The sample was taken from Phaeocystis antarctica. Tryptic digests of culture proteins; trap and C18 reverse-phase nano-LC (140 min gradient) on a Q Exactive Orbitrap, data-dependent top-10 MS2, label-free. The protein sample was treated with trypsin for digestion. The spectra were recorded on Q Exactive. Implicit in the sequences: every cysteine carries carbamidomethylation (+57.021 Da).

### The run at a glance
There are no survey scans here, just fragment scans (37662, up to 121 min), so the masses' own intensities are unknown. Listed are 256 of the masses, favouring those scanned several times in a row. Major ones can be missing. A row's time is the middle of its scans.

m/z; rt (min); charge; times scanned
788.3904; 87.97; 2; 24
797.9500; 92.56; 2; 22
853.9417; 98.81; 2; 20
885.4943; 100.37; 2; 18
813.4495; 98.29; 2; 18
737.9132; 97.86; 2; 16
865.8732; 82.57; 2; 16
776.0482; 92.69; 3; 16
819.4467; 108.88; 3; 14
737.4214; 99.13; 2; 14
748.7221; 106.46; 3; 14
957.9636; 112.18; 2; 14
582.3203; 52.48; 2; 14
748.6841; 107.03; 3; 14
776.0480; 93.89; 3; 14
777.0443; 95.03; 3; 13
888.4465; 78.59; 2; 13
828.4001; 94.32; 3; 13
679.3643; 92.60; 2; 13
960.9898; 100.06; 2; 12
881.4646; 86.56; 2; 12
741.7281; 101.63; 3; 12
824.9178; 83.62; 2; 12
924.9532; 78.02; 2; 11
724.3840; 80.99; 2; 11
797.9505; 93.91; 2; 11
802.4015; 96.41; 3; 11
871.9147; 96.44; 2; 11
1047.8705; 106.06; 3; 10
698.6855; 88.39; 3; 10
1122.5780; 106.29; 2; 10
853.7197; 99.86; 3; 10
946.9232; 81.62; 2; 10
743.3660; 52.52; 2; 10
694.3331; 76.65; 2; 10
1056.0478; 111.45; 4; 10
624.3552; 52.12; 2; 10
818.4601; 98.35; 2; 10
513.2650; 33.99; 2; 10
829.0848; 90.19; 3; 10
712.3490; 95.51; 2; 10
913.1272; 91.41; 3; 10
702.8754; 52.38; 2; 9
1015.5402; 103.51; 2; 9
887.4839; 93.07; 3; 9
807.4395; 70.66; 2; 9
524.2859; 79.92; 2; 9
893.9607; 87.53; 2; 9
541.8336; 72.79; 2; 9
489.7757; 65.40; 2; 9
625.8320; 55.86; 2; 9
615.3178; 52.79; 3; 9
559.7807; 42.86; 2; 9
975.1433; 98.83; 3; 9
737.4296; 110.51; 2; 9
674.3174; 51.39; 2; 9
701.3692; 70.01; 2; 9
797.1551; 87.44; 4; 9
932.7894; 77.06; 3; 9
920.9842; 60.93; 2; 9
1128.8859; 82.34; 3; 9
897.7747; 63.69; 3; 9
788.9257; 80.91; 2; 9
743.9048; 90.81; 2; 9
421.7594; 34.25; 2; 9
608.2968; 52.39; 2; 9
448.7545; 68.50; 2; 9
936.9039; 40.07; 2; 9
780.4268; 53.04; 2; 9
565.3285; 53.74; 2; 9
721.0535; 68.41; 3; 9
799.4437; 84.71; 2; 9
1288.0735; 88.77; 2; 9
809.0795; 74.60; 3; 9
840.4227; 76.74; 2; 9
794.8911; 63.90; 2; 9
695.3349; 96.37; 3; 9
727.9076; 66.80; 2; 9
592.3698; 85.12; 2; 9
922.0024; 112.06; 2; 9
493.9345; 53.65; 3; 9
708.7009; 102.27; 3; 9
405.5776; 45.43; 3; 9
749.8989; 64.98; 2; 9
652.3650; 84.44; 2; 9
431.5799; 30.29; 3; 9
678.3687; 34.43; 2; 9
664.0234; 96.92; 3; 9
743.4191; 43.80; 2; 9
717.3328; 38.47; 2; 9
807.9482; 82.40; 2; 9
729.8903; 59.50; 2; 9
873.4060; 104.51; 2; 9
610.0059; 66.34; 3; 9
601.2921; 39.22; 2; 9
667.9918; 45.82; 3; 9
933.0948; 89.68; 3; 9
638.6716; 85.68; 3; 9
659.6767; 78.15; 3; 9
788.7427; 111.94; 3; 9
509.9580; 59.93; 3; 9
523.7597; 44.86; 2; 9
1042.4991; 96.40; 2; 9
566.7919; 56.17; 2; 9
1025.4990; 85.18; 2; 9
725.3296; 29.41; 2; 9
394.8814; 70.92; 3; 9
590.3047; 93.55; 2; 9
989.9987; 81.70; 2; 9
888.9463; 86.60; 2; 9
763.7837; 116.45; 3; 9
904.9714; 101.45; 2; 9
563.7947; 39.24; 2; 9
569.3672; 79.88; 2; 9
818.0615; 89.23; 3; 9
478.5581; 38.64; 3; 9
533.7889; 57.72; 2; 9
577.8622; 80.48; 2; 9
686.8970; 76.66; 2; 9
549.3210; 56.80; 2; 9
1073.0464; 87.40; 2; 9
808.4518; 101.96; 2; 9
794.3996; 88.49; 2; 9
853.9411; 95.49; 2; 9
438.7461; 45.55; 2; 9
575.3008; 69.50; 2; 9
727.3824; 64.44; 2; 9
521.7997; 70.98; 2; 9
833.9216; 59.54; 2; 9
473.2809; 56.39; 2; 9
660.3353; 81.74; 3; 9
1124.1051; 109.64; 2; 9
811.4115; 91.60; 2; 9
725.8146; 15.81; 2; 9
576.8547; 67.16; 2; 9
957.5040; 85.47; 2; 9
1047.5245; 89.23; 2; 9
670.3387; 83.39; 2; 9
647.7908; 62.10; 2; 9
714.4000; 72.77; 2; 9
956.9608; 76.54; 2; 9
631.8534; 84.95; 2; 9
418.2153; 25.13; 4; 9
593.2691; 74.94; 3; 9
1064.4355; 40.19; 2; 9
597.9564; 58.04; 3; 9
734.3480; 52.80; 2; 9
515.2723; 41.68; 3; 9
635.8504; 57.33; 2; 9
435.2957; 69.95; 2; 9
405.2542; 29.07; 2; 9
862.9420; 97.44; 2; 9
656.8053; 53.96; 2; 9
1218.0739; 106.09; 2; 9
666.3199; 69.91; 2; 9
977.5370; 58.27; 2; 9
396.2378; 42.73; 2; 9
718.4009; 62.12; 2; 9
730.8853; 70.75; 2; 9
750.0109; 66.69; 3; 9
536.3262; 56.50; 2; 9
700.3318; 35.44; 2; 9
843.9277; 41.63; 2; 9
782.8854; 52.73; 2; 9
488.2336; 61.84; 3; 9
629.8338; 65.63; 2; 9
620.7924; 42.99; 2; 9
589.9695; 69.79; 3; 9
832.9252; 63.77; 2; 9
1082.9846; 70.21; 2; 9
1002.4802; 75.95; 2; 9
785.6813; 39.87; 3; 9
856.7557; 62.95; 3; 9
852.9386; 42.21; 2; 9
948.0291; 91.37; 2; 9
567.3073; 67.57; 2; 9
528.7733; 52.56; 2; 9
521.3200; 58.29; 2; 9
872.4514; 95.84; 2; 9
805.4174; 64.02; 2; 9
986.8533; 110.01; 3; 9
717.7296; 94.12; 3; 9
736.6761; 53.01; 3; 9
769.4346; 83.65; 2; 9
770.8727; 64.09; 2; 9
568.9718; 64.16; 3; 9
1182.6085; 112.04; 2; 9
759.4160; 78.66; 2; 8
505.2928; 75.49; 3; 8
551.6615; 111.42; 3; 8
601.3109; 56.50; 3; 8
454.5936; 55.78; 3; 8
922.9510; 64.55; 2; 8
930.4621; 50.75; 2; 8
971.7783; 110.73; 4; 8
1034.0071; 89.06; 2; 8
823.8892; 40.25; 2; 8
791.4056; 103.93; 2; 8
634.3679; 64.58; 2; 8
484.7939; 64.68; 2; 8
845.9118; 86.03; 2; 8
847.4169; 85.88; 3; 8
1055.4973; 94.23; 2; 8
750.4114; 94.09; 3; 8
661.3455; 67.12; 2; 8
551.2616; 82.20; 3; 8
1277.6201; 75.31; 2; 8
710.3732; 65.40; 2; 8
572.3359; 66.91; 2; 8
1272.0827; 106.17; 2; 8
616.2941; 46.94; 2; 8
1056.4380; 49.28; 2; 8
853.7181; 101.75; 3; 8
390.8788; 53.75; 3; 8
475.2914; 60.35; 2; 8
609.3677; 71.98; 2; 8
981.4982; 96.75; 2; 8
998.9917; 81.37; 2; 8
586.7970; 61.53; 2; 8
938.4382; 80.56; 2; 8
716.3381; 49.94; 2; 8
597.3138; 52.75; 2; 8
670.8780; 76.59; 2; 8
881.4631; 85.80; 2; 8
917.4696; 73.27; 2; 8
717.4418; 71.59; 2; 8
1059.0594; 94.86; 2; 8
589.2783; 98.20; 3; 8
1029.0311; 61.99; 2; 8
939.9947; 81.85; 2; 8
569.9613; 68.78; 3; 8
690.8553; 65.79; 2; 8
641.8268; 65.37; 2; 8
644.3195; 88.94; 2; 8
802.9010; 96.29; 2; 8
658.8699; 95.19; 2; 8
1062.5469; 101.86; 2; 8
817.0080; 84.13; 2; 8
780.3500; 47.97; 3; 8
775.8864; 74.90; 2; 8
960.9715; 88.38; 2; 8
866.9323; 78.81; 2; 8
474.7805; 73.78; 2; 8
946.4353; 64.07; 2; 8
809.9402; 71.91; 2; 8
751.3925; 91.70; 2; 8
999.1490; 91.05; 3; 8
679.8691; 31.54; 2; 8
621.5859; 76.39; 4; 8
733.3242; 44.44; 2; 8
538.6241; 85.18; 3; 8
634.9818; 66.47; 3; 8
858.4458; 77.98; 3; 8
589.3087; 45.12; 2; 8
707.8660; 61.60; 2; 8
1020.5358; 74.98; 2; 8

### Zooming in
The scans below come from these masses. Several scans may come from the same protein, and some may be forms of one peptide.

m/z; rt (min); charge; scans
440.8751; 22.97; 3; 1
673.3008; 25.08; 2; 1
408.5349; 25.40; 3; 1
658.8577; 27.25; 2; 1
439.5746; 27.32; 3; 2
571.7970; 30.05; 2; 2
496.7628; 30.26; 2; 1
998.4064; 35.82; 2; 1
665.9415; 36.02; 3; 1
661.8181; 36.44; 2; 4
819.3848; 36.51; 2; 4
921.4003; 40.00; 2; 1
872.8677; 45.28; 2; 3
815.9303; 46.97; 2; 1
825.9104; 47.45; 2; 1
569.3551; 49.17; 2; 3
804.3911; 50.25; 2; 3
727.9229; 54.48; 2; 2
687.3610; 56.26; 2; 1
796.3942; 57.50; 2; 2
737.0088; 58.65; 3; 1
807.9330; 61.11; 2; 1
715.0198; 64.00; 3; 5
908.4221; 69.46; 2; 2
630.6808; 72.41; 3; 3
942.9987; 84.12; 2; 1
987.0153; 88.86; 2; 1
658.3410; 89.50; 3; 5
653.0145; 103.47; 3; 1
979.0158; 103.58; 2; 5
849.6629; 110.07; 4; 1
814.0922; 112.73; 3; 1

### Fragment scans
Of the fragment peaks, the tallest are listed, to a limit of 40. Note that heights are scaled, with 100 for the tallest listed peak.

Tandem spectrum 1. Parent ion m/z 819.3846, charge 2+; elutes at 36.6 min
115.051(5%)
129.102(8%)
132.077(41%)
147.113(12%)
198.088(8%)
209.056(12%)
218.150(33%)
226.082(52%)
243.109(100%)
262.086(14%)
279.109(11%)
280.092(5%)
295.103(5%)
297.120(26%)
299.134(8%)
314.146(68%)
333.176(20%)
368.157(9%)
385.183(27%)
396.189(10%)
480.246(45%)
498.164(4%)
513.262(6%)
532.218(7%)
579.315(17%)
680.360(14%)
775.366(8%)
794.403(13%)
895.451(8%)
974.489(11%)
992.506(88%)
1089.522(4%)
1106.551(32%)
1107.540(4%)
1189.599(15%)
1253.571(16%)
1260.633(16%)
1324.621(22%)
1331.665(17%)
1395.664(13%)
Candidates: no reliable match

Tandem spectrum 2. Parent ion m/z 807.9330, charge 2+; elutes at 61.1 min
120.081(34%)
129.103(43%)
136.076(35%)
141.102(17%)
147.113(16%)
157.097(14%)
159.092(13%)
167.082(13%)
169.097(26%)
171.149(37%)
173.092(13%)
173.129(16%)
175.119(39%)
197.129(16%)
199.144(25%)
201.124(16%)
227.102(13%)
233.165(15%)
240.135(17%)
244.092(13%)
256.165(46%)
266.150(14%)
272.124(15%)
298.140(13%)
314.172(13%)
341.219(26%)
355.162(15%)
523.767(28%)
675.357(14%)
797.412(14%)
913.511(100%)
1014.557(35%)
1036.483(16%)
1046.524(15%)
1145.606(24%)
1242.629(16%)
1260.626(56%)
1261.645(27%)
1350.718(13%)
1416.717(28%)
Candidates:
#1 VVGVDMTPTQIEVAR (confident, 99%)
Explained peaks: y1 +R = 175.119 | y8 = 913.511 | y9 +T = 1014.557 | y10 +M = 1145.606 | y11 +D = 1260.626 | y13 +GV = 1416.717 | b2 +VV = 199.144 | b3 +G = 256.165 | a2 = 171.149 | internal VG-CO = 129.103 | internal VG = 157.097 | internal GVD = 272.124

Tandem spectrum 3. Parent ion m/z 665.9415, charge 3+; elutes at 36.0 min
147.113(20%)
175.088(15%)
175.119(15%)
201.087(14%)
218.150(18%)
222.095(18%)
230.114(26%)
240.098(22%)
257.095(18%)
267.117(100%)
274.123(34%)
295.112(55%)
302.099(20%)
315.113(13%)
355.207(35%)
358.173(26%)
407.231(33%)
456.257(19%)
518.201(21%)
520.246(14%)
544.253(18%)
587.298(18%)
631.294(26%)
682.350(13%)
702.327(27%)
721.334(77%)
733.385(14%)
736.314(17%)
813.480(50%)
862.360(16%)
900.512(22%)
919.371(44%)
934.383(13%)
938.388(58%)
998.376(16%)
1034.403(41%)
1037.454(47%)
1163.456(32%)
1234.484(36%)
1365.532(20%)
Candidates:
#1 ICTQQMAEDGCDMTHAK (confident, 99%)
Explained peaks: y1 +K = 147.113 | y2 +A = 218.150 | y3 +H = 355.207 | y4 +T = 456.257 | y5 +M = 587.298 | y6 +D = 702.327 | y7 +C = 862.360 | y8 +G = 919.371 | y9 +D = 1034.403 | y10 +E = 1163.456 | y11 +A = 1234.484 | y12 +M = 1365.532 | b2 +IC = 274.123 | b5 +TQQ = 631.294 | internal EDG = 302.099 | internal TQQ = 358.173 | internal CTQQ = 518.201

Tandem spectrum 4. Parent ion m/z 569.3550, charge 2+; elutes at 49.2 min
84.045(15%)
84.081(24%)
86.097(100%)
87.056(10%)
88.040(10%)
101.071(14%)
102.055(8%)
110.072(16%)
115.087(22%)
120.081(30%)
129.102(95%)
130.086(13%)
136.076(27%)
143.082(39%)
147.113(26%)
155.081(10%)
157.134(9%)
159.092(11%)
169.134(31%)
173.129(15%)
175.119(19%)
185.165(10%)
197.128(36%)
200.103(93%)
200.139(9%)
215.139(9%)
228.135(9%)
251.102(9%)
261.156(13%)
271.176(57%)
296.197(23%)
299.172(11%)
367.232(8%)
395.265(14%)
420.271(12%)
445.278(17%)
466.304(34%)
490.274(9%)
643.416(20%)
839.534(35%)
Candidates:
#1 AAGVPVVVAINK (confident, 99%)
Explained peaks: y1 +K = 147.113 | y2 +N = 261.156 | y4 +AI = 445.278 | y6 +VV = 643.416 | y8 +PV = 839.534 | y8 2+ = 420.271 | b2 +AA = 143.082 | b3 +G = 200.103 | b4 +V = 299.172 | y1-H2O = 129.102 | y1-NH3 = 130.086 | a2 = 115.087 | a4 = 271.176 | internal VP-CO = 169.134 | internal VP = 197.128 | internal IN-CO = 200.139 | internal IN = 228.135 | internal VPV = 296.197 | internal VPVV = 395.265 | internal PVVVA = 466.304 | imm. K-NH3 = 84.081 | imm. L/I = 86.097 | imm. N = 87.056

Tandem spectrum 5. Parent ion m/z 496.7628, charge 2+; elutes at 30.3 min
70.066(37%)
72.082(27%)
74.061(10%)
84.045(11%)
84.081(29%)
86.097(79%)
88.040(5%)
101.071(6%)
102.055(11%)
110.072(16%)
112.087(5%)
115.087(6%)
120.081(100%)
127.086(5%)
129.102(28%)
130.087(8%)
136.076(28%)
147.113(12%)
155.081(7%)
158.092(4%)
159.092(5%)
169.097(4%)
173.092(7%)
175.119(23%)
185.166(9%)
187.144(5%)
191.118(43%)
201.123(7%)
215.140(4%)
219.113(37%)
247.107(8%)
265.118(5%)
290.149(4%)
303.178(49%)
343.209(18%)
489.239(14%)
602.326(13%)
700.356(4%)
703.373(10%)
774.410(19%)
Candidates:
#1 FAATLADQR (confident, 99%)
Explained peaks: y1 +R = 175.119 | y2 +Q = 303.178 | y4 +AD = 489.239 | y5 +L = 602.326 | y6 +T = 703.373 | y7 +A = 774.410 | b2 +FA = 219.113 | b3 +A = 290.149 | y1-NH3 = 158.092 | a2 = 191.118 | internal AT-H2O = 155.081 | internal AT = 173.092 | internal TL-CO = 187.144 | internal TL = 215.140 | imm. T = 74.061 | imm. Q-NH3 = 84.045 | imm. L/I = 86.097 | imm. D = 88.040 | imm. Q = 101.071 | imm. R-NH3 = 112.087 | imm. F = 120.081

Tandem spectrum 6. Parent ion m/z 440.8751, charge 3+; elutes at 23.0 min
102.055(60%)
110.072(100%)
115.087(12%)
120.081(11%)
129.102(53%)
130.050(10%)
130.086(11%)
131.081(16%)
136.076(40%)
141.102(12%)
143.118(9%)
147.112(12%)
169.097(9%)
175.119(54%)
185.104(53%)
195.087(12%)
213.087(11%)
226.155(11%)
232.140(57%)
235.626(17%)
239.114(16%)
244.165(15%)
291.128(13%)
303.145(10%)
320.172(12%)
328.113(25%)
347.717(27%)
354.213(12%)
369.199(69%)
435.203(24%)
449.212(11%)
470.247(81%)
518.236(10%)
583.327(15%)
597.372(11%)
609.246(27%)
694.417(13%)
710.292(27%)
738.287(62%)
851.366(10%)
Candidates:
#1 YRECELTHGR (confident, 99%)
Explained peaks: y1 +R = 175.119 | y2 +G = 232.140 | y3 +H = 369.199 | y3 2+ = 185.104 | y4 +T = 470.247 | y4 2+ = 235.626 | y5 +L = 583.327 | b2 +YR = 320.172 | b3 +E = 449.212 | b4 +C = 609.246 | b5 +E = 738.287 | b6 +L = 851.366 | b2-NH3 = 303.145 | a5 = 710.292 | prec-NH3 3+ = 435.203 | internal HG = 195.087 | internal TH = 239.114 | imm. E = 102.055 | imm. H = 110.072 | imm. Y = 136.076

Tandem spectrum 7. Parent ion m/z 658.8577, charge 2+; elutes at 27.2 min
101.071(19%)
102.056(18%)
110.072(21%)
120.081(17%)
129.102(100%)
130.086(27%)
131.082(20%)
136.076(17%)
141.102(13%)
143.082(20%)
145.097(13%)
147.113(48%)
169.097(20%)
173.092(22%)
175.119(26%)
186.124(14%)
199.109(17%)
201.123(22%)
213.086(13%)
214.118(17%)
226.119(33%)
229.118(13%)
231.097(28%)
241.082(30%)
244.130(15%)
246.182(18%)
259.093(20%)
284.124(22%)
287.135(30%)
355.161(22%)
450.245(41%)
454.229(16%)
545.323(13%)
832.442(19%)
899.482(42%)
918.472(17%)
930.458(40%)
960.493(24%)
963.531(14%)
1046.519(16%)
Candidates:
#1 IDKQDATADIVK (confident, 99%)
Explained peaks: y1 +K = 147.113 | y2 +V = 246.182 | y5 +ADI = 545.323 | y8 +DAT = 832.442 | y9 +Q = 960.493 | b2 +ID = 229.118 | y1-H2O = 129.102 | y1-NH3 = 130.086 | a2 = 201.123 | imm. Q = 101.071

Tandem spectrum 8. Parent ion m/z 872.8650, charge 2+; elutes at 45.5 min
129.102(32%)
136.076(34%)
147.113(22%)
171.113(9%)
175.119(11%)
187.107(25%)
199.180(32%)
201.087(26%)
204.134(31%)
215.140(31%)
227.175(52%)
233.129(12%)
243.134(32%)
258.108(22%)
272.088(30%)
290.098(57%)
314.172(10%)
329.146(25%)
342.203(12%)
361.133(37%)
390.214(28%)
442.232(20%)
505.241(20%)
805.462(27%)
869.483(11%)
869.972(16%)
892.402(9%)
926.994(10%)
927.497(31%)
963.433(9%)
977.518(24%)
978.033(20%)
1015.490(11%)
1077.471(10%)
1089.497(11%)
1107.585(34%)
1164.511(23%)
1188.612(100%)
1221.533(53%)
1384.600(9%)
Candidates:
#1 SSDAYGSNACNLDWGK (confident, 99%)
Explained peaks: y1 +K = 147.113 | y2 +G = 204.134 | y3 +W = 390.214 | y4 +D = 505.241 | y7 +CNL = 892.402 | y8 +A = 963.433 | y9 +N = 1077.471 | y10 +S = 1164.511 | y11 +G = 1221.533 | y12 +Y = 1384.600 | b3 +SSD = 290.098 | b4 +A = 361.133 | y1-H2O = 129.102 | y2-NH3 = 187.107 | b3-H2O = 272.088 | imm. Y = 136.076

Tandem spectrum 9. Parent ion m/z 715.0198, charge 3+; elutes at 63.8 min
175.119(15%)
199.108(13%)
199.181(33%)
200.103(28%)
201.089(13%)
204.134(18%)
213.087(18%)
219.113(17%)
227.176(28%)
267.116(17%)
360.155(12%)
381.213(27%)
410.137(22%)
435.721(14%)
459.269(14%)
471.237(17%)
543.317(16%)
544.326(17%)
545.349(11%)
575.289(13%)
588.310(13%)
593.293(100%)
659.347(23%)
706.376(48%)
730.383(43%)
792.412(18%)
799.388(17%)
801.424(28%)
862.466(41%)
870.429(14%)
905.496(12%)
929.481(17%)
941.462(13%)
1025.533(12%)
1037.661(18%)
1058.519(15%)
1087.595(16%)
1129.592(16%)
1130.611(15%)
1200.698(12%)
Candidates:
#1 RAELEAQ[Deamidated]AAAAEERAAEEAR (tentative, 55%)
Explained peaks: y1 +R = 175.119 | y5 = 575.289 | b7 = 799.388 | b8 +A = 870.429 | b8 2+ = 435.721 | b9 +A = 941.462 | b9 2+ = 471.237

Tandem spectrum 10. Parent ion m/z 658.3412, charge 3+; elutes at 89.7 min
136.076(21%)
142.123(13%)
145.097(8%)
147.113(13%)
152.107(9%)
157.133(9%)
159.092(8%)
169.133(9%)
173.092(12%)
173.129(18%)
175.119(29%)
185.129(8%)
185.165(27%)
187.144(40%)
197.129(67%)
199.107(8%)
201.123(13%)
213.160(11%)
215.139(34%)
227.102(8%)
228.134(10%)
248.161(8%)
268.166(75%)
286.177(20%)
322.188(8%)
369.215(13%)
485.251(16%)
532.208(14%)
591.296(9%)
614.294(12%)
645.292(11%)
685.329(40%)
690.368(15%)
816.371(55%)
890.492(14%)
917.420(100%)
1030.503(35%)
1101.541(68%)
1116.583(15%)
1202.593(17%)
Candidates:
#1 VLPASM[Oxidation]ELPESIVDEVTK (fairly confident, 90%)
Explained peaks: y1 +K = 147.113 | y2 +T = 248.161 | y5 +DEV = 591.296 | y6 +V = 690.368 | y8 +SI = 890.492 | y10 +PE = 1116.583 | b2 +VL = 213.160 | a2 = 185.165

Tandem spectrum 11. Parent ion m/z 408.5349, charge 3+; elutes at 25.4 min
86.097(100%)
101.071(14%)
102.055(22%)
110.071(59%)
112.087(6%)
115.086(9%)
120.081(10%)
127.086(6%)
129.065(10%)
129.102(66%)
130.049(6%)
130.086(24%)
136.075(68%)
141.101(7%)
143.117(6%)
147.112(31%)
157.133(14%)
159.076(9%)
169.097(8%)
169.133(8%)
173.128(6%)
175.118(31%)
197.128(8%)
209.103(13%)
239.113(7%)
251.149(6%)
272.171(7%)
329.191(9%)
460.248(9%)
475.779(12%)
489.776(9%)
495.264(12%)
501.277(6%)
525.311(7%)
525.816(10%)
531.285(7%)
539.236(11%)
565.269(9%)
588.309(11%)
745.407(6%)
Candidates:
#1 HTWNPGASTPR (fairly confident, 95%)
Explained peaks: y1 +R = 175.118 | y2 +P = 272.171 | y4 +ST = 460.248 | y5 +A = 531.285 | y6 +G = 588.309 | b2 +HT = 239.113 | b4 +WN = 539.236 | imm. H = 110.071 | imm. R-NH3 = 112.087

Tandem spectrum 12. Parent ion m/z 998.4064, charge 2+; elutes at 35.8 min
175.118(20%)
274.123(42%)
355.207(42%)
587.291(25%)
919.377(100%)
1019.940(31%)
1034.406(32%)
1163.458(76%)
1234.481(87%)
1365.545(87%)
Same neutral mass as scan 3, at another charge and at about the same time. Recurring here: that scan's b2, y3, y5, y8, y9, y10, y11 and y12.
Candidates:
#1 ICTQQMAEDGCDMTHAK (confident, 99%)
Explained peaks: y3 +HAK = 355.207 | y5 +MT = 587.291 | y8 +GCD = 919.377 | y9 +D = 1034.406 | y10 +E = 1163.458 | y11 +A = 1234.481 | y12 +M = 1365.545 | b2 +IC = 274.123

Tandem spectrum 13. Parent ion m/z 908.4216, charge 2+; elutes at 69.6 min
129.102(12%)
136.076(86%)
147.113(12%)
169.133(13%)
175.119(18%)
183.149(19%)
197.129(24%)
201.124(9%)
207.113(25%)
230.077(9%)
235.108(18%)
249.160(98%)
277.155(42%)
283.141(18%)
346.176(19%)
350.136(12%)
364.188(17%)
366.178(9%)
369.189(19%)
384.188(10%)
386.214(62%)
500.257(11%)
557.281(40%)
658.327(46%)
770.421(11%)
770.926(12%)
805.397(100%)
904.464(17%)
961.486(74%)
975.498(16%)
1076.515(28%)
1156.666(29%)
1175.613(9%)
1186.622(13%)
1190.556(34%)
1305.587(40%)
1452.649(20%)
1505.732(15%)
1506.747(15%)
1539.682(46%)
Candidates:
#1 YLSFDNDGVFTGNPNR (confident, 99%)
Explained peaks: y1 +R = 175.119 | y3 +PN = 386.214 | y4 +N = 500.257 | y5 +G = 557.281 | y6 +T = 658.327 | y7 +F = 805.397 | y8 +V = 904.464 | y9 +G = 961.486 | y10 +D = 1076.515 | y11 +N = 1190.556 | y12 +D = 1305.587 | y13 +F = 1452.649 | y14 +S = 1539.682 | b2 +YL = 277.155 | b3 +S = 364.188 | y3-NH3 = 369.189 | b3-H2O = 346.176 | a2 = 249.160 | internal LS = 201.124 | internal SF-CO = 207.113 | internal DN = 230.077 | internal SF = 235.108 | internal SFD = 350.136 | imm. Y = 136.076

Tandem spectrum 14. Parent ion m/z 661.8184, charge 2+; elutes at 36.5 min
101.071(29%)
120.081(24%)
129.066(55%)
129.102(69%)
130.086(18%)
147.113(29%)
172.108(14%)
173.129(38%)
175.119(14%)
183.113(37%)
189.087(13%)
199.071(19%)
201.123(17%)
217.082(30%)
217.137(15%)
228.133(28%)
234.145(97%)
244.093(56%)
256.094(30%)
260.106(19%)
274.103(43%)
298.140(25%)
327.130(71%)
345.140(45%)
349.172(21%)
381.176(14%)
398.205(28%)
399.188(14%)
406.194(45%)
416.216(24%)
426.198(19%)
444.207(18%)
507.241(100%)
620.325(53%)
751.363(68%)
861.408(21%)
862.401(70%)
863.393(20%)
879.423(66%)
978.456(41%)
Candidates: unidentified

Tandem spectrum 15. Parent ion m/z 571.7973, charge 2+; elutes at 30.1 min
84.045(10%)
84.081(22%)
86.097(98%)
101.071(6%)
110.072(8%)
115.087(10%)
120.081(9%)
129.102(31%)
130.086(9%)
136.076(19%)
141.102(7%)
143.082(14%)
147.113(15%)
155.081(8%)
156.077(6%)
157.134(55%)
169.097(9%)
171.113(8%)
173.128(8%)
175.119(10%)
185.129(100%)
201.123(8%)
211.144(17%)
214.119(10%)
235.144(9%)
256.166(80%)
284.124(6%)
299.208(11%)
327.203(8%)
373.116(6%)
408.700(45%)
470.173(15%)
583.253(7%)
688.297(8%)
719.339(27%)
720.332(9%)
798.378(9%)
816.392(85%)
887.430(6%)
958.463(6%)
Candidates:
#1 LAAAPPCDLSK (confident, 99%)
Explained peaks: y1 +K = 147.113 | y6 = 719.339 | y7 +P = 816.392 | y7 2+ = 408.700 | y8 +A = 887.430 | y9 +A = 958.463 | b2 +LA = 185.129 | b3 +A = 256.166 | b4 +A = 327.203 | y1-H2O = 129.102 | y1-NH3 = 130.086 | y7-H2O = 798.378 | a2 = 157.134 | a4 = 299.208 | internal AA-CO = 115.087 | internal AP-CO = 141.102 | internal AA = 143.082 | internal AP = 169.097 | internal LS-CO = 173.128 | internal LS = 201.123 | internal AAA = 214.119 | internal PCD = 373.116 | internal PPCD = 470.173 | internal PPCDL = 583.253 | imm. K-NH3 = 84.081 | imm. L/I = 86.097

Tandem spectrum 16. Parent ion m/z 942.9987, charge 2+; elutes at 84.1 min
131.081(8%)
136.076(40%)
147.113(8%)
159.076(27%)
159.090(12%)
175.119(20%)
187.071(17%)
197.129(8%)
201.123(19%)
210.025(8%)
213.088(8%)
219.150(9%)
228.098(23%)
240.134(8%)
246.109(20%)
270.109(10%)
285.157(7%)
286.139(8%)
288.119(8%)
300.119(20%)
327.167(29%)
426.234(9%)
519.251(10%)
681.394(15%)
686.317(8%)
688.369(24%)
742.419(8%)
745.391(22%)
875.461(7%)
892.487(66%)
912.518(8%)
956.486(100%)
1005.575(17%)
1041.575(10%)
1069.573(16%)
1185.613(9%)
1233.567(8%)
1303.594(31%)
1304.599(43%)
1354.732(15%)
Candidates:
#1 FVDGLNGLIPNGPPSM[Oxidation]IK (fairly confident, 90%)
Explained peaks: y1 +K = 147.113 | y6 = 688.369 | y7 +G = 745.391 | y9 +PN = 956.486 | y10 +I = 1069.573 | y7-CH4SO = 681.394 | y9-CH4SO = 892.487 | y10-CH4SO = 1005.575 | b7-NH3 = 686.317 | a2 = 219.150 | internal GLN = 285.157 | internal DGL = 286.139

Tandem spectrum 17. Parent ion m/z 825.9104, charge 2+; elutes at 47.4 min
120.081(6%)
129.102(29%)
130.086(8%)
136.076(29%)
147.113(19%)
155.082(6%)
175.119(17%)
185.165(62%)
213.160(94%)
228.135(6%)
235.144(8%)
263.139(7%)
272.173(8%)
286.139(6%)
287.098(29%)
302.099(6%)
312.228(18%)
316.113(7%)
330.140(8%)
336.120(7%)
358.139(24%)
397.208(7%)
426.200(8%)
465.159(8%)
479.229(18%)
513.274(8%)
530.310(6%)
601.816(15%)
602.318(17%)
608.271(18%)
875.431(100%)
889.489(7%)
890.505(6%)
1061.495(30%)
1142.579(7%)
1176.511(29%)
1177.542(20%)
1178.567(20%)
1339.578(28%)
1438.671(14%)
Candidates:
#1 VIVYDGEPGIECTAK (confident, 99%)
Explained peaks: y1 +K = 147.113 | y4 +CTA = 479.229 | y5 +E = 608.271 | y8 +PGI = 875.431 | y10 +GE = 1061.495 | y11 +D = 1176.511 | y12 +Y = 1339.578 | b2 +VI = 213.160 | b3 +V = 312.228 | y1-H2O = 129.102 | y1-NH3 = 130.086 | a2 = 185.165 | internal PG = 155.082 | internal VY-CO = 235.144 | internal VY = 263.139 | internal DGE = 302.099 | internal YDG = 336.120 | internal EPGI = 397.208 | internal YDGE = 465.159 | imm. Y = 136.076

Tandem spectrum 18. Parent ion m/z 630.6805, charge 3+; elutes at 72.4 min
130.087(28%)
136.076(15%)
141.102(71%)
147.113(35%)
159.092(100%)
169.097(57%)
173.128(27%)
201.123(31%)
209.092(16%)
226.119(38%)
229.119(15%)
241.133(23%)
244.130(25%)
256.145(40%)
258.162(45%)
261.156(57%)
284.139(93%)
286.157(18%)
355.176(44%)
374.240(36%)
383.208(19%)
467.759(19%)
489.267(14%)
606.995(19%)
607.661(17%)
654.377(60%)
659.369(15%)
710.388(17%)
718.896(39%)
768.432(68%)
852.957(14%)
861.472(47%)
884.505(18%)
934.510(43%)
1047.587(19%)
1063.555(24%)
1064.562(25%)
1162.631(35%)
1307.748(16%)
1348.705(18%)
Candidates:
#1 APWVEPLR[Methyl]GPNGLDLNK (leaning, 80%)
Explained peaks: y1 +K = 147.113 | y2 +N = 261.156 | y3 +L = 374.240 | y4 +D = 489.267 | y6 +GL = 659.369 | y12 = 1307.748 | y12 2+ = 654.377 | y13 2+ +E = 718.896 | y14 2+ +V = 768.432 | y15 2+ +W = 861.472 | b2 +AP = 169.097 | b3 +W = 355.176 | y1-NH3 = 130.087 | y2-NH3 = 244.130 | y13-NH3 2+ = 710.388 | y15-NH3 2+ = 852.957 | a2 = 141.102 | internal VE-CO = 201.123 | internal VE = 229.119 | internal PW-CO = 256.145 | internal WV-CO = 258.162 | internal PW = 284.139 | internal WV = 286.157 | internal PWV = 383.208 | imm. W = 159.092

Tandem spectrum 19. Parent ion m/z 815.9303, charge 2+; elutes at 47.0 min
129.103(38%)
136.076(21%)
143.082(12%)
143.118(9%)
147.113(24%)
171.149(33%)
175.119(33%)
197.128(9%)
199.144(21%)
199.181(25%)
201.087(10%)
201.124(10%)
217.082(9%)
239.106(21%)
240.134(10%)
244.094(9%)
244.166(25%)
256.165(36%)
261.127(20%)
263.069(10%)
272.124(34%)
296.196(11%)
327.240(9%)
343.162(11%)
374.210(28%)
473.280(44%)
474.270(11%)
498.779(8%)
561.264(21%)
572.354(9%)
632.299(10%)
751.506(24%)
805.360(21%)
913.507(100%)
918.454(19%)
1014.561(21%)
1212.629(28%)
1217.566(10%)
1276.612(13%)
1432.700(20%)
Compared with scan 2, the neutral mass is about 15.99 Da heavier. The peaks in common include scan 2's b2, b3, y1, y8 and y9. Moved by the same mass: scan 2's y11 to 1276.612, y13 to 1432.700.
Candidates:
#1 VVGVDM[Oxidation]TPTQIEVAR (confident, 99%)
Explained peaks: y1 +R = 175.119 | y4 +EVA = 474.270 | y8 = 913.507 | y9 +T = 1014.561 | y11 +DM[Oxidation] = 1276.612 | y13 +GV = 1432.700 | b2 +VV = 199.144 | b3 +G = 256.165 | y9-H2O 2+ = 498.779 | a2 = 171.149 | internal GVD = 272.124

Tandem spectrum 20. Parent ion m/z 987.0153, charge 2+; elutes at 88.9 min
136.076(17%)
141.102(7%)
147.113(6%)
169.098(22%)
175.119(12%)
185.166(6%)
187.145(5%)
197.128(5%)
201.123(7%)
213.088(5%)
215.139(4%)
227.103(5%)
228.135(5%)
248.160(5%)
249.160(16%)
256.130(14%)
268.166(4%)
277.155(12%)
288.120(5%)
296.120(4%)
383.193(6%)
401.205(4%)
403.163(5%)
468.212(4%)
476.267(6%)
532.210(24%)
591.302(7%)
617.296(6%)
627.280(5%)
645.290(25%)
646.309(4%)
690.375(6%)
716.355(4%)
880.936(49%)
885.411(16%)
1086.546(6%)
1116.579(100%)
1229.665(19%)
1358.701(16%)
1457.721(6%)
The same neutral mass as scan 10, at another charge. Recurring here: scan 10's y1, y2, y5, y6 and y10.
Candidates:
#1 VLPASM[Oxidation]ELPESIVDEVTK (confident, 99%)
Explained peaks: y1 +K = 147.113 | y2 +T = 248.160 | y4 +EV = 476.267 | y5 +D = 591.302 | y6 +V = 690.375 | y10 = 1116.579 | y11 +L = 1229.665 | y12 +E = 1358.701 | y16 2+ = 880.936 | a2 = 185.166 | internal PA-CO = 141.102 | internal PA = 169.098 | internal SI = 201.123 | internal PE = 227.103 | internal PAS = 256.130 | internal PASM[Oxidation] = 403.163 | internal PASM[Oxidation]E = 532.210 | internal PASM[Oxidation]EL = 645.290

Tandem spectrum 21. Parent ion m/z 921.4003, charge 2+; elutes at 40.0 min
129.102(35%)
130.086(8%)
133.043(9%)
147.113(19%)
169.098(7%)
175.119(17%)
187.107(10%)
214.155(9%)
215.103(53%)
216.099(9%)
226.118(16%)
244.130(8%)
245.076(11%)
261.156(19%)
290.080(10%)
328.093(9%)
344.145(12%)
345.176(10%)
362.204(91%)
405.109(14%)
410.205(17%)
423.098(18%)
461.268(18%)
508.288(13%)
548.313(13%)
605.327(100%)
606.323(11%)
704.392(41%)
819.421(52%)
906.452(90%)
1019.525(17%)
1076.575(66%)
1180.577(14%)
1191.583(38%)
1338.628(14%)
Candidates:
#1 VDECM[Oxidation]DGLSDVGSVTNK (confident, 99%)
Explained peaks: y1 +K = 147.113 | y2 +N = 261.156 | y3 +T = 362.204 | y4 +V = 461.268 | y6 +GS = 605.327 | y7 +V = 704.392 | y8 +D = 819.421 | y9 +S = 906.452 | y10 +L = 1019.525 | y12 +DG = 1191.583 | y13 +M[Oxidation] = 1338.628 | b2 +VD = 215.103 | b3 +E = 344.145 | y1-H2O = 129.102 | y1-NH3 = 130.086 | y2-NH3 = 244.130 | y3-NH3 = 345.176 | a2 = 187.107 | internal TN = 216.099 | internal DE = 245.076 | internal EC = 290.080 | internal DEC = 405.109 | internal CM[Oxidation]D = 423.098 | imm. C(cam) = 133.043

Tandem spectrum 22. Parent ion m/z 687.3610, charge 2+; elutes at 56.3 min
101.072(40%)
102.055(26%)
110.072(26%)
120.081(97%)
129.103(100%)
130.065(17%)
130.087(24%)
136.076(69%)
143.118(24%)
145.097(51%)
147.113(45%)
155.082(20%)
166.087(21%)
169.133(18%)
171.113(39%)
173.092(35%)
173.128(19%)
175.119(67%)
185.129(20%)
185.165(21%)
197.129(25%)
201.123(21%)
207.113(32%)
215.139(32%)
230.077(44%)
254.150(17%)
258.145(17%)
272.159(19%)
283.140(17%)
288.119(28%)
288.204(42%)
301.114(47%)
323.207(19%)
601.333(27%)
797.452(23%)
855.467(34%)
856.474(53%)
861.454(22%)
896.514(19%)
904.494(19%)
Candidates:
#1 DNALVIM[Oxidation]PESIR (confident, 99%)
Explained peaks: y1 +R = 175.119 | y2 +I = 288.204 | y5 +PES = 601.333 | y7 +IM[Oxidation] = 861.454 | b2 +DN = 230.077 | b3 +A = 301.114 | y7-CH4SO = 797.452 | imm. E = 102.055

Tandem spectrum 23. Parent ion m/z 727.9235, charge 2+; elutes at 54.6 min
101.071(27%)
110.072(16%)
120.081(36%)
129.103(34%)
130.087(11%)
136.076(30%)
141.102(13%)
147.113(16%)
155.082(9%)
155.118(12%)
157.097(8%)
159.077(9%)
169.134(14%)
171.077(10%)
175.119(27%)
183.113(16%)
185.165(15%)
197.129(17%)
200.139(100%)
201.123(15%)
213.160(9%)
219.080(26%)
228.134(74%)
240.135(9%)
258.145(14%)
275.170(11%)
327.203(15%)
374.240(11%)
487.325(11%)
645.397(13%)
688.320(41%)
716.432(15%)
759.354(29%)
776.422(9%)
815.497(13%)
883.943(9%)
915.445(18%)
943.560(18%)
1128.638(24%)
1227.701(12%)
Candidates:
#1 NIVGQGAVASALVQK (confident, 99%)
Explained peaks: y1 +K = 147.113 | y2 +Q = 275.170 | y3 +V = 374.240 | y4 +L = 487.325 | y6 +SA = 645.397 | y7 +A = 716.432 | y8 +V = 815.497 | y10 +GA = 943.560 | y12 +GQ = 1128.638 | y13 +V = 1227.701 | b2 +NI = 228.134 | b3 +V = 327.203 | y1-H2O = 129.103 | y1-NH3 = 130.087 | y2-NH3 = 258.145 | a2 = 200.139 | internal VG = 157.097 | internal AS = 159.077 | internal IV-CO = 185.165 | internal IV = 213.160 | imm. Q = 101.071

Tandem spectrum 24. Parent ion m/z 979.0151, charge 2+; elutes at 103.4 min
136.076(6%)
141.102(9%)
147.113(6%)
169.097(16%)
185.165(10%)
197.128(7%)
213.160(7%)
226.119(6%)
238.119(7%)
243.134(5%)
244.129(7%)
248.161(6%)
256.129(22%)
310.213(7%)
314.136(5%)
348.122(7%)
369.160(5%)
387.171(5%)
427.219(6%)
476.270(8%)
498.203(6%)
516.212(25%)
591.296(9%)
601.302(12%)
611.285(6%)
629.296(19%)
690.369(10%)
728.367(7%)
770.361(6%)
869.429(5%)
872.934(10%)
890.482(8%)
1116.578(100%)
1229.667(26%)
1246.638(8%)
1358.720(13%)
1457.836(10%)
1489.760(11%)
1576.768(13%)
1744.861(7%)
Against scan 10, this peptide measures about 15.99 Da lighter. The peaks in common include scan 10's b2, y1, y2, y5, y6, y8 and y10.
Candidates:
#1 VLPASMELPESIVDEVTK (confident, 99%)
Explained peaks: y1 +K = 147.113 | y2 +T = 248.161 | y4 +EV = 476.270 | y5 +D = 591.296 | y6 +V = 690.369 | y8 +SI = 890.482 | y10 +PE = 1116.578 | y11 +L = 1229.667 | y12 +E = 1358.720 | y13 +M = 1489.760 | y14 +S = 1576.768 | y16 +PA = 1744.861 | y16 2+ = 872.934 | b2 +VL = 213.160 | b3 +P = 310.213 | b7 = 728.367 | a2 = 185.165 | internal PA-CO = 141.102 | internal PA = 169.097 | internal PAS-H2O = 238.119 | internal EL = 243.134 | internal PAS = 256.129 | internal PES = 314.136 | internal SME = 348.122 | internal PASM = 387.171 | internal LPES = 427.219 | internal PASME = 516.212 | internal PASMEL = 629.296

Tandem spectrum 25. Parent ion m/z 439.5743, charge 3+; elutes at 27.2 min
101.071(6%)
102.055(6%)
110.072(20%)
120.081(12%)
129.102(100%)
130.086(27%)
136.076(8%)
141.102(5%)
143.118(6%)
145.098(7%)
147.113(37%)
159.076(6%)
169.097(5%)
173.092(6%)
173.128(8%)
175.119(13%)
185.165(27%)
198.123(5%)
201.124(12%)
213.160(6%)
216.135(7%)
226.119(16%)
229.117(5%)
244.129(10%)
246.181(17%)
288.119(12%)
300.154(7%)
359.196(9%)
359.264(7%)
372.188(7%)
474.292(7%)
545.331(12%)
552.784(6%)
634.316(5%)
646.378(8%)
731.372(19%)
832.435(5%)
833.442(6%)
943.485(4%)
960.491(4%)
Same neutral mass as scan 7, at another charge and at about the same time. The peaks in common include scan 7's b2, y1, y2, y5, y8 and y9.
Candidates:
#1 IDKQDATADIVK (confident, 99%)
Explained peaks: y1 +K = 147.113 | y2 +V = 246.181 | y3 +I = 359.264 | y4 +D = 474.292 | y5 +A = 545.331 | y6 +T = 646.378 | y8 +DA = 832.435 | y9 +Q = 960.491 | b2 +ID = 229.117 | y1-H2O = 129.102 | y1-NH3 = 130.086 | y9-NH3 = 943.485 | a2 = 201.124 | internal ATA-H2O = 226.119 | internal ATA = 244.129 | internal DAT = 288.119 | internal ADI = 300.154 | internal DKQ = 372.188 | imm. Q = 101.071

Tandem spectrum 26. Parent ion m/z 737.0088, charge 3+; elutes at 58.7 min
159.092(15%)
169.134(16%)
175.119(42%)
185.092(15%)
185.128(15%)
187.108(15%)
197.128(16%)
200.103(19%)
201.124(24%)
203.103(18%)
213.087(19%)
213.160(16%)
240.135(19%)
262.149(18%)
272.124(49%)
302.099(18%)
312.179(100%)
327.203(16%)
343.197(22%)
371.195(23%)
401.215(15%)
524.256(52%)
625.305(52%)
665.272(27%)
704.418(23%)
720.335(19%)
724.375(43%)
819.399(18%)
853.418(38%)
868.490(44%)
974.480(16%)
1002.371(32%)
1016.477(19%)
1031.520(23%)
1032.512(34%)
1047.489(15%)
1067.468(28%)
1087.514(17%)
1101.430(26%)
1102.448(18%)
Candidates:
#1 TTSDM[Oxidation]LALASDAYEVTPDHR (confident, 99%)
Explained peaks: y1 +R = 175.119 | y2 +H = 312.179 | y4 +PD = 524.256 | y5 +T = 625.305 | y6 +V = 724.375 | y7 +E = 853.418 | y8 +Y = 1016.477 | y9 +A = 1087.514 | b2 +TT = 203.103 | b6 = 665.272 | b2-H2O = 185.092 | b3-H2O = 272.124 | internal LA = 185.128 | internal VT = 201.124 | internal PD = 213.087 | internal ALAS = 343.197

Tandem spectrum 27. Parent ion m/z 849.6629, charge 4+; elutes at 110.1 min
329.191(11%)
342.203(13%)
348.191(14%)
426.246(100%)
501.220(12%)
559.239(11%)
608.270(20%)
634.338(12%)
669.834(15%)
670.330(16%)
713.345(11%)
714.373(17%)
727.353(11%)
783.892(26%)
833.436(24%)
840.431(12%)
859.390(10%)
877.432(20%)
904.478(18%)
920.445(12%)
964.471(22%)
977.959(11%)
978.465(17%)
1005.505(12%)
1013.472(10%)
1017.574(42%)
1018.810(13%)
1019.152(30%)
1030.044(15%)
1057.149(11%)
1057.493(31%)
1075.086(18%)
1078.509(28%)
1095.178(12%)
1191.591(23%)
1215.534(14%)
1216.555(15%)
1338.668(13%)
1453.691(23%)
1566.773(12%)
Candidates: not identified

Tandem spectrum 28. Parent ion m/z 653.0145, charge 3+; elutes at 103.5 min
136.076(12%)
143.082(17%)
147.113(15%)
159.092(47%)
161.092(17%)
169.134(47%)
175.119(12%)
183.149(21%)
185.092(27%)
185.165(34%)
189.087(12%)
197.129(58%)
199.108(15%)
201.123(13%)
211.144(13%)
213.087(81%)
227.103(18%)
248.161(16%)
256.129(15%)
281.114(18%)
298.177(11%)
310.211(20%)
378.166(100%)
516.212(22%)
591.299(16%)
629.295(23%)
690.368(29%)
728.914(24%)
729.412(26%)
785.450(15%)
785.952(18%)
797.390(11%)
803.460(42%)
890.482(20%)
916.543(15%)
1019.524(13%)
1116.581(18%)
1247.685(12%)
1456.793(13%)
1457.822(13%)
Same neutral mass as scan 24, in a different charge state and at about the same time. Shared peaks include scan 24's b3, y1, y2, y5, y6, y8 and y10.
Candidates:
#1 VLPASMELPESIVDEVTK (fairly confident, 95%)
Explained peaks: y1 +K = 147.113 | y2 +T = 248.161 | y5 +DEV = 591.299 | y6 +V = 690.368 | y7 +I = 803.460 | y8 +S = 890.482 | y9 +E = 1019.524 | y10 +P = 1116.581 | b3 +VLP = 310.211 | a2 = 185.165 | internal PAS = 256.129 | internal PASME = 516.212 | internal PASMEL = 629.295

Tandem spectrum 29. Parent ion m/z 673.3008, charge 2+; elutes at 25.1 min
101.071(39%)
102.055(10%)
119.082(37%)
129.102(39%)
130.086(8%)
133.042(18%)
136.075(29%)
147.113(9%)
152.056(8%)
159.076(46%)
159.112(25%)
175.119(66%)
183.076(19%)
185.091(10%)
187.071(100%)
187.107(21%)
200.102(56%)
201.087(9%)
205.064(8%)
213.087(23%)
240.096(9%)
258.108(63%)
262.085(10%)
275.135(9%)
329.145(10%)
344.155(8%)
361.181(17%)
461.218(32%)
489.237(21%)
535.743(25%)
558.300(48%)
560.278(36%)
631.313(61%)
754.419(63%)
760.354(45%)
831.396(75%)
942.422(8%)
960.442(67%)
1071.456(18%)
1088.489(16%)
Candidates:
#1 DAAQEAEAAQADR (fairly confident, 90%)
Explained peaks: y1 +R = 175.119 | y3 +AD = 361.181 | y4 +Q = 489.237 | y5 +A = 560.278 | y6 +A = 631.313 | y7 +E = 760.354 | y8 +A = 831.396 | y9 +E = 960.442 | y10 +Q = 1088.489 | b2 +DA = 187.071 | b3 +A = 258.108 | y3-NH3 = 344.155 | y9-H2O = 942.422 | y10-NH3 = 1071.456 | y10-H2O 2+ = 535.743 | b3-H2O = 240.096 | a2 = 159.076 | internal EA-H2O = 183.076 | internal AQ = 200.102 | internal EA = 201.087 | internal AQE = 329.145 | imm. Q = 101.071 | imm. E = 102.055

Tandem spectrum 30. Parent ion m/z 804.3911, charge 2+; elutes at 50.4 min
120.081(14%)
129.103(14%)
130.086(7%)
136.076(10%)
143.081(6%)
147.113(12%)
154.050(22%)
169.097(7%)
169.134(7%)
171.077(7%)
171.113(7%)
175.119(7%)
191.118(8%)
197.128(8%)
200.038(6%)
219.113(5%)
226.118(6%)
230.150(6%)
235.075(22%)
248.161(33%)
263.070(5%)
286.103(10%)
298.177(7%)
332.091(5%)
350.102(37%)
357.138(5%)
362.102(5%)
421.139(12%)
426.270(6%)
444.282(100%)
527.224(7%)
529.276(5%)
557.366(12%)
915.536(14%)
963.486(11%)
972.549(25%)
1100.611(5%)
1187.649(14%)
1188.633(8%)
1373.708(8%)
Candidates:
#1 SM[Oxidation]DASQGPNFLPVTK (confident, 99%)
Explained peaks: y1 +K = 147.113 | y2 +T = 248.161 | y4 +PV = 444.282 | y5 +L = 557.366 | y8 +PNF = 915.536 | y9 +G = 972.549 | y10 +Q = 1100.611 | y11 +S = 1187.649 | y13 +DA = 1373.708 | b2 +SM[Oxidation] = 235.075 | b3 +D = 350.102 | b4 +A = 421.139 | y1-H2O = 129.103 | y1-NH3 = 130.086 | y2-H2O = 230.150 | y4-H2O = 426.270 | b2-CH4SO = 171.077 | b3-CH4SO = 286.103 | b3-H2O = 332.091 | b4-CH4SO = 357.138 | internal PV-CO = 169.134 | internal PV = 197.128 | internal M[Oxidation]D = 263.070 | internal PVT = 298.177 | imm. F = 120.081

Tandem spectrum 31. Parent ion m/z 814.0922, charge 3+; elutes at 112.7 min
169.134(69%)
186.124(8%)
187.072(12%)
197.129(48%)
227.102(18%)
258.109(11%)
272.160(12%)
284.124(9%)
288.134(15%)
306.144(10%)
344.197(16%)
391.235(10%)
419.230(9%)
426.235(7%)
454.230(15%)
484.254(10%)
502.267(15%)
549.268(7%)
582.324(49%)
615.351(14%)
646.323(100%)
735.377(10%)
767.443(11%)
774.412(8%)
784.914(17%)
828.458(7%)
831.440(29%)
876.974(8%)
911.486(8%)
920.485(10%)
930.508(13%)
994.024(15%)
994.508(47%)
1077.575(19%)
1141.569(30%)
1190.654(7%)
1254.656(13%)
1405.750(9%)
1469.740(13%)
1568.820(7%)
Candidates:
#1 AGEPVFSAIVNTLFYGKPPSM[Oxidation]AK (confident, 99%)
Explained peaks: y5 = 549.268 | y6 +P = 646.323 | y7 +K = 774.412 | y8 +G = 831.440 | y9 +Y = 994.508 | y10 +F = 1141.569 | y11 +L = 1254.656 | y13 +NT = 1469.740 | y13 2+ = 735.377 | y14 +V = 1568.820 | y14 2+ = 784.914 | y16 2+ +AI = 876.974 | y17 2+ +S = 920.485 | y18 2+ +F = 994.024 | b3 +AGE = 258.109 | b5 +PV = 454.230 | y6-CH4SO = 582.324 | y8-CH4SO = 767.443 | y9-CH4SO = 930.508 | y10-CH4SO = 1077.575 | y11-CH4SO = 1190.654 | y13-CH4SO = 1405.750 | y17-H2O 2+ = 911.486 | a5 = 426.235 | internal PV-CO = 169.134 | internal GK = 186.124 | internal GE = 187.072 | internal PV = 197.129 | internal EP = 227.102 | internal SAI = 272.160 | internal GEP = 284.124 | internal FSA-H2O = 288.134 | internal FSA = 306.144 | internal PVF = 344.197 | internal FSAI = 419.230 | internal PVFSA = 502.267 | internal PVFSAI = 615.351

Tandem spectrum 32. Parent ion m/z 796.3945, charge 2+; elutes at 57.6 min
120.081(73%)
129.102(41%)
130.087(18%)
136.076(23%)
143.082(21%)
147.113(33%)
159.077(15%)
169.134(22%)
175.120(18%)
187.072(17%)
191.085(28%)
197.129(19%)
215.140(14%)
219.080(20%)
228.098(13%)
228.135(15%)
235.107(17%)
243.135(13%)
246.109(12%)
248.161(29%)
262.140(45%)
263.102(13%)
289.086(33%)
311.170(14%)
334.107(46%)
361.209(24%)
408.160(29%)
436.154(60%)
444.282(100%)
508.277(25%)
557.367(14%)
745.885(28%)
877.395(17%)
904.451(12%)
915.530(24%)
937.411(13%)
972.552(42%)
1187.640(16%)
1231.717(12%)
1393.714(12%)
Relative to scan 30, the neutral mass is about 15.99 Da lighter. Shared peaks include that scan's y1, y2, y4, y5, y8, y9 and y11. Moved by the same mass: scan 30's b2 to 219.080, b3 to 334.107.
Candidates:
#1 SMDASQGPNFLPVTK (confident, 99%)
Explained peaks: y1 +K = 147.113 | y2 +T = 248.161 | y4 +PV = 444.282 | y5 +L = 557.367 | y8 +PNF = 915.530 | y9 +G = 972.552 | y11 +SQ = 1187.640 | b2 +SM = 219.080 | b3 +D = 334.107 | y1-H2O = 129.102 | y1-NH3 = 130.087 | a2 = 191.085 | internal AS = 159.077 | internal PV-CO = 169.134 | internal DA = 187.072 | internal PV = 197.129 | imm. F = 120.081

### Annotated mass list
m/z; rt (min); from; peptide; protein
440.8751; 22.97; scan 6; YRECELTHGR; Chlorophyll a-b binding protein, chloroplastic (A0A7S0I2C9)
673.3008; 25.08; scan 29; DAAQEAEAAQADR; Uncharacterized protein (A0A7S0HBP8)
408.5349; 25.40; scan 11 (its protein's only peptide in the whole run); HTWNPGASTPR; Glycoside hydrolase family 2 catalytic domain-containing protein (A0A7S0HGL4) (rests on one peptide)
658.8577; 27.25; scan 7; IDKQDATADIVK; Translation initiation factor IF-2, chloroplastic (A0A7S0F1A9)
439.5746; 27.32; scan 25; IDKQDATADIVK; Translation initiation factor IF-2, chloroplastic (A0A7S0F1A9)
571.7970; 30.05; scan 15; LAAAPPCDLSK; GST N-terminal domain-containing protein (A0A7S0HRT5)
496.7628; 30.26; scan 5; FAATLADQR; peptidylprolyl isomerase (A0A7S0I4M1)
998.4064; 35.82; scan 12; ICTQQMAEDGCDMTHAK; Uncharacterized protein (A0A6T7T9G6)
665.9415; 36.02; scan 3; ICTQQMAEDGCDMTHAK; Uncharacterized protein (A0A6T7T9G6)
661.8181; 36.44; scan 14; no label; -
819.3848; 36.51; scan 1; no label; -
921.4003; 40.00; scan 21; VDECM[Oxidation]DGLSDVGSVTNK; GST N-terminal domain-containing protein (A0A7S0HRT5)
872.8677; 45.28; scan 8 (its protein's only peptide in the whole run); SSDAYGSNACNLDWGK; Uncharacterized protein (A0A6T7NBC0) (rests on one peptide)
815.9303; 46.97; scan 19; VVGVDM[Oxidation]TPTQIEVAR; Arsenite methyltransferase (A0A7S0HEK3)
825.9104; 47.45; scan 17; VIVYDGEPGIECTAK; ABC transporter domain-containing protein (A0A7S0NDG4)
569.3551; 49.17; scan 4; AAGVPVVVAINK; Translation initiation factor IF-2, chloroplastic (A0A7S0F1A9)
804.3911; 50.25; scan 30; SM[Oxidation]DASQGPNFLPVTK; GST N-terminal domain-containing protein (A0A7S0HRT5)
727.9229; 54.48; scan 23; NIVGQGAVASALVQK; Translation initiation factor IF-2, chloroplastic (A0A7S0F1A9)
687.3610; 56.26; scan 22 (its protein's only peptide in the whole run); DNALVIM[Oxidation]PESIR; UBP-type domain-containing protein (A0A7S0EFK3) (rests on one peptide)
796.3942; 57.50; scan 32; SMDASQGPNFLPVTK; GST N-terminal domain-containing protein (A0A7S0HRT5)
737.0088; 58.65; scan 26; TTSDM[Oxidation]LALASDAYEVTPDHR; UTP--glucose-1-phosphate uridylyltransferase (A0A7S0EEI2)
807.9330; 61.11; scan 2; VVGVDMTPTQIEVAR; Arsenite methyltransferase (A0A7S0HEK3)
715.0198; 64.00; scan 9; RAELEAQ[Deamidated]AAAAEERAAEEAR (uncertain); Uncharacterized protein (A0A7S0HBP8), if the peptide is right
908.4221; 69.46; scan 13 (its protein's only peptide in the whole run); YLSFDNDGVFTGNPNR; Ribophorin-2 (A0A7S0HKP1) (rests on one peptide)
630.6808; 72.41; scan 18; APWVEPLR[Methyl]GPNGLDLNK (uncertain); psbC, if the peptide is right
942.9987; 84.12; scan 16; FVDGLNGLIPNGPPSM[Oxidation]IK; UTP--glucose-1-phosphate uridylyltransferase (A0A7S0EEI2)
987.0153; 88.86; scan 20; VLPASM[Oxidation]ELPESIVDEVTK; peptidylprolyl isomerase (A0A7S0I4M1)
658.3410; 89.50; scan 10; VLPASM[Oxidation]ELPESIVDEVTK; peptidylprolyl isomerase (A0A7S0I4M1)
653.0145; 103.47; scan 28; VLPASMELPESIVDEVTK; peptidylprolyl isomerase (A0A7S0I4M1)
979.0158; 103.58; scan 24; VLPASMELPESIVDEVTK; peptidylprolyl isomerase (A0A7S0I4M1)
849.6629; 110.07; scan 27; no label; -
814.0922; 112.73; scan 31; AGEPVFSAIVNTLFYGKPPSM[Oxidation]AK; Sugar phosphate transporter domain-containing protein (A0A7S0HHM2)

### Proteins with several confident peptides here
- Scans 4, 7, 23 and 25: 3 peptides of Translation initiation factor IF-2, chloroplastic (PANT1444_LOCUS15915, A0A7S0F1A9). These scans cover residues 395-418 and 481-495 of its 749 residues.
- Scans 5, 10, 20, 24 and 28: 2 peptides of peptidylprolyl isomerase (PANT1444_LOCUS20519, A0A7S0I4M1). These scans cover residues 361-378 and 381-389 of its 547 residues.
- Scans 15, 21, 30 and 32: 3 peptides of GST N-terminal domain-containing protein (PANT1444_LOCUS16821, A0A7S0HRT5). These scans cover residues 42-52, 155-169 and 360-376 of its 442 residues.
- Scans 16 and 26: 2 peptides of UTP--glucose-1-phosphate uridylyltransferase (PANT1444_LOCUS7697, A0A7S0EEI2). These scans cover residues 11-30 and 52-69 of its 114 residues.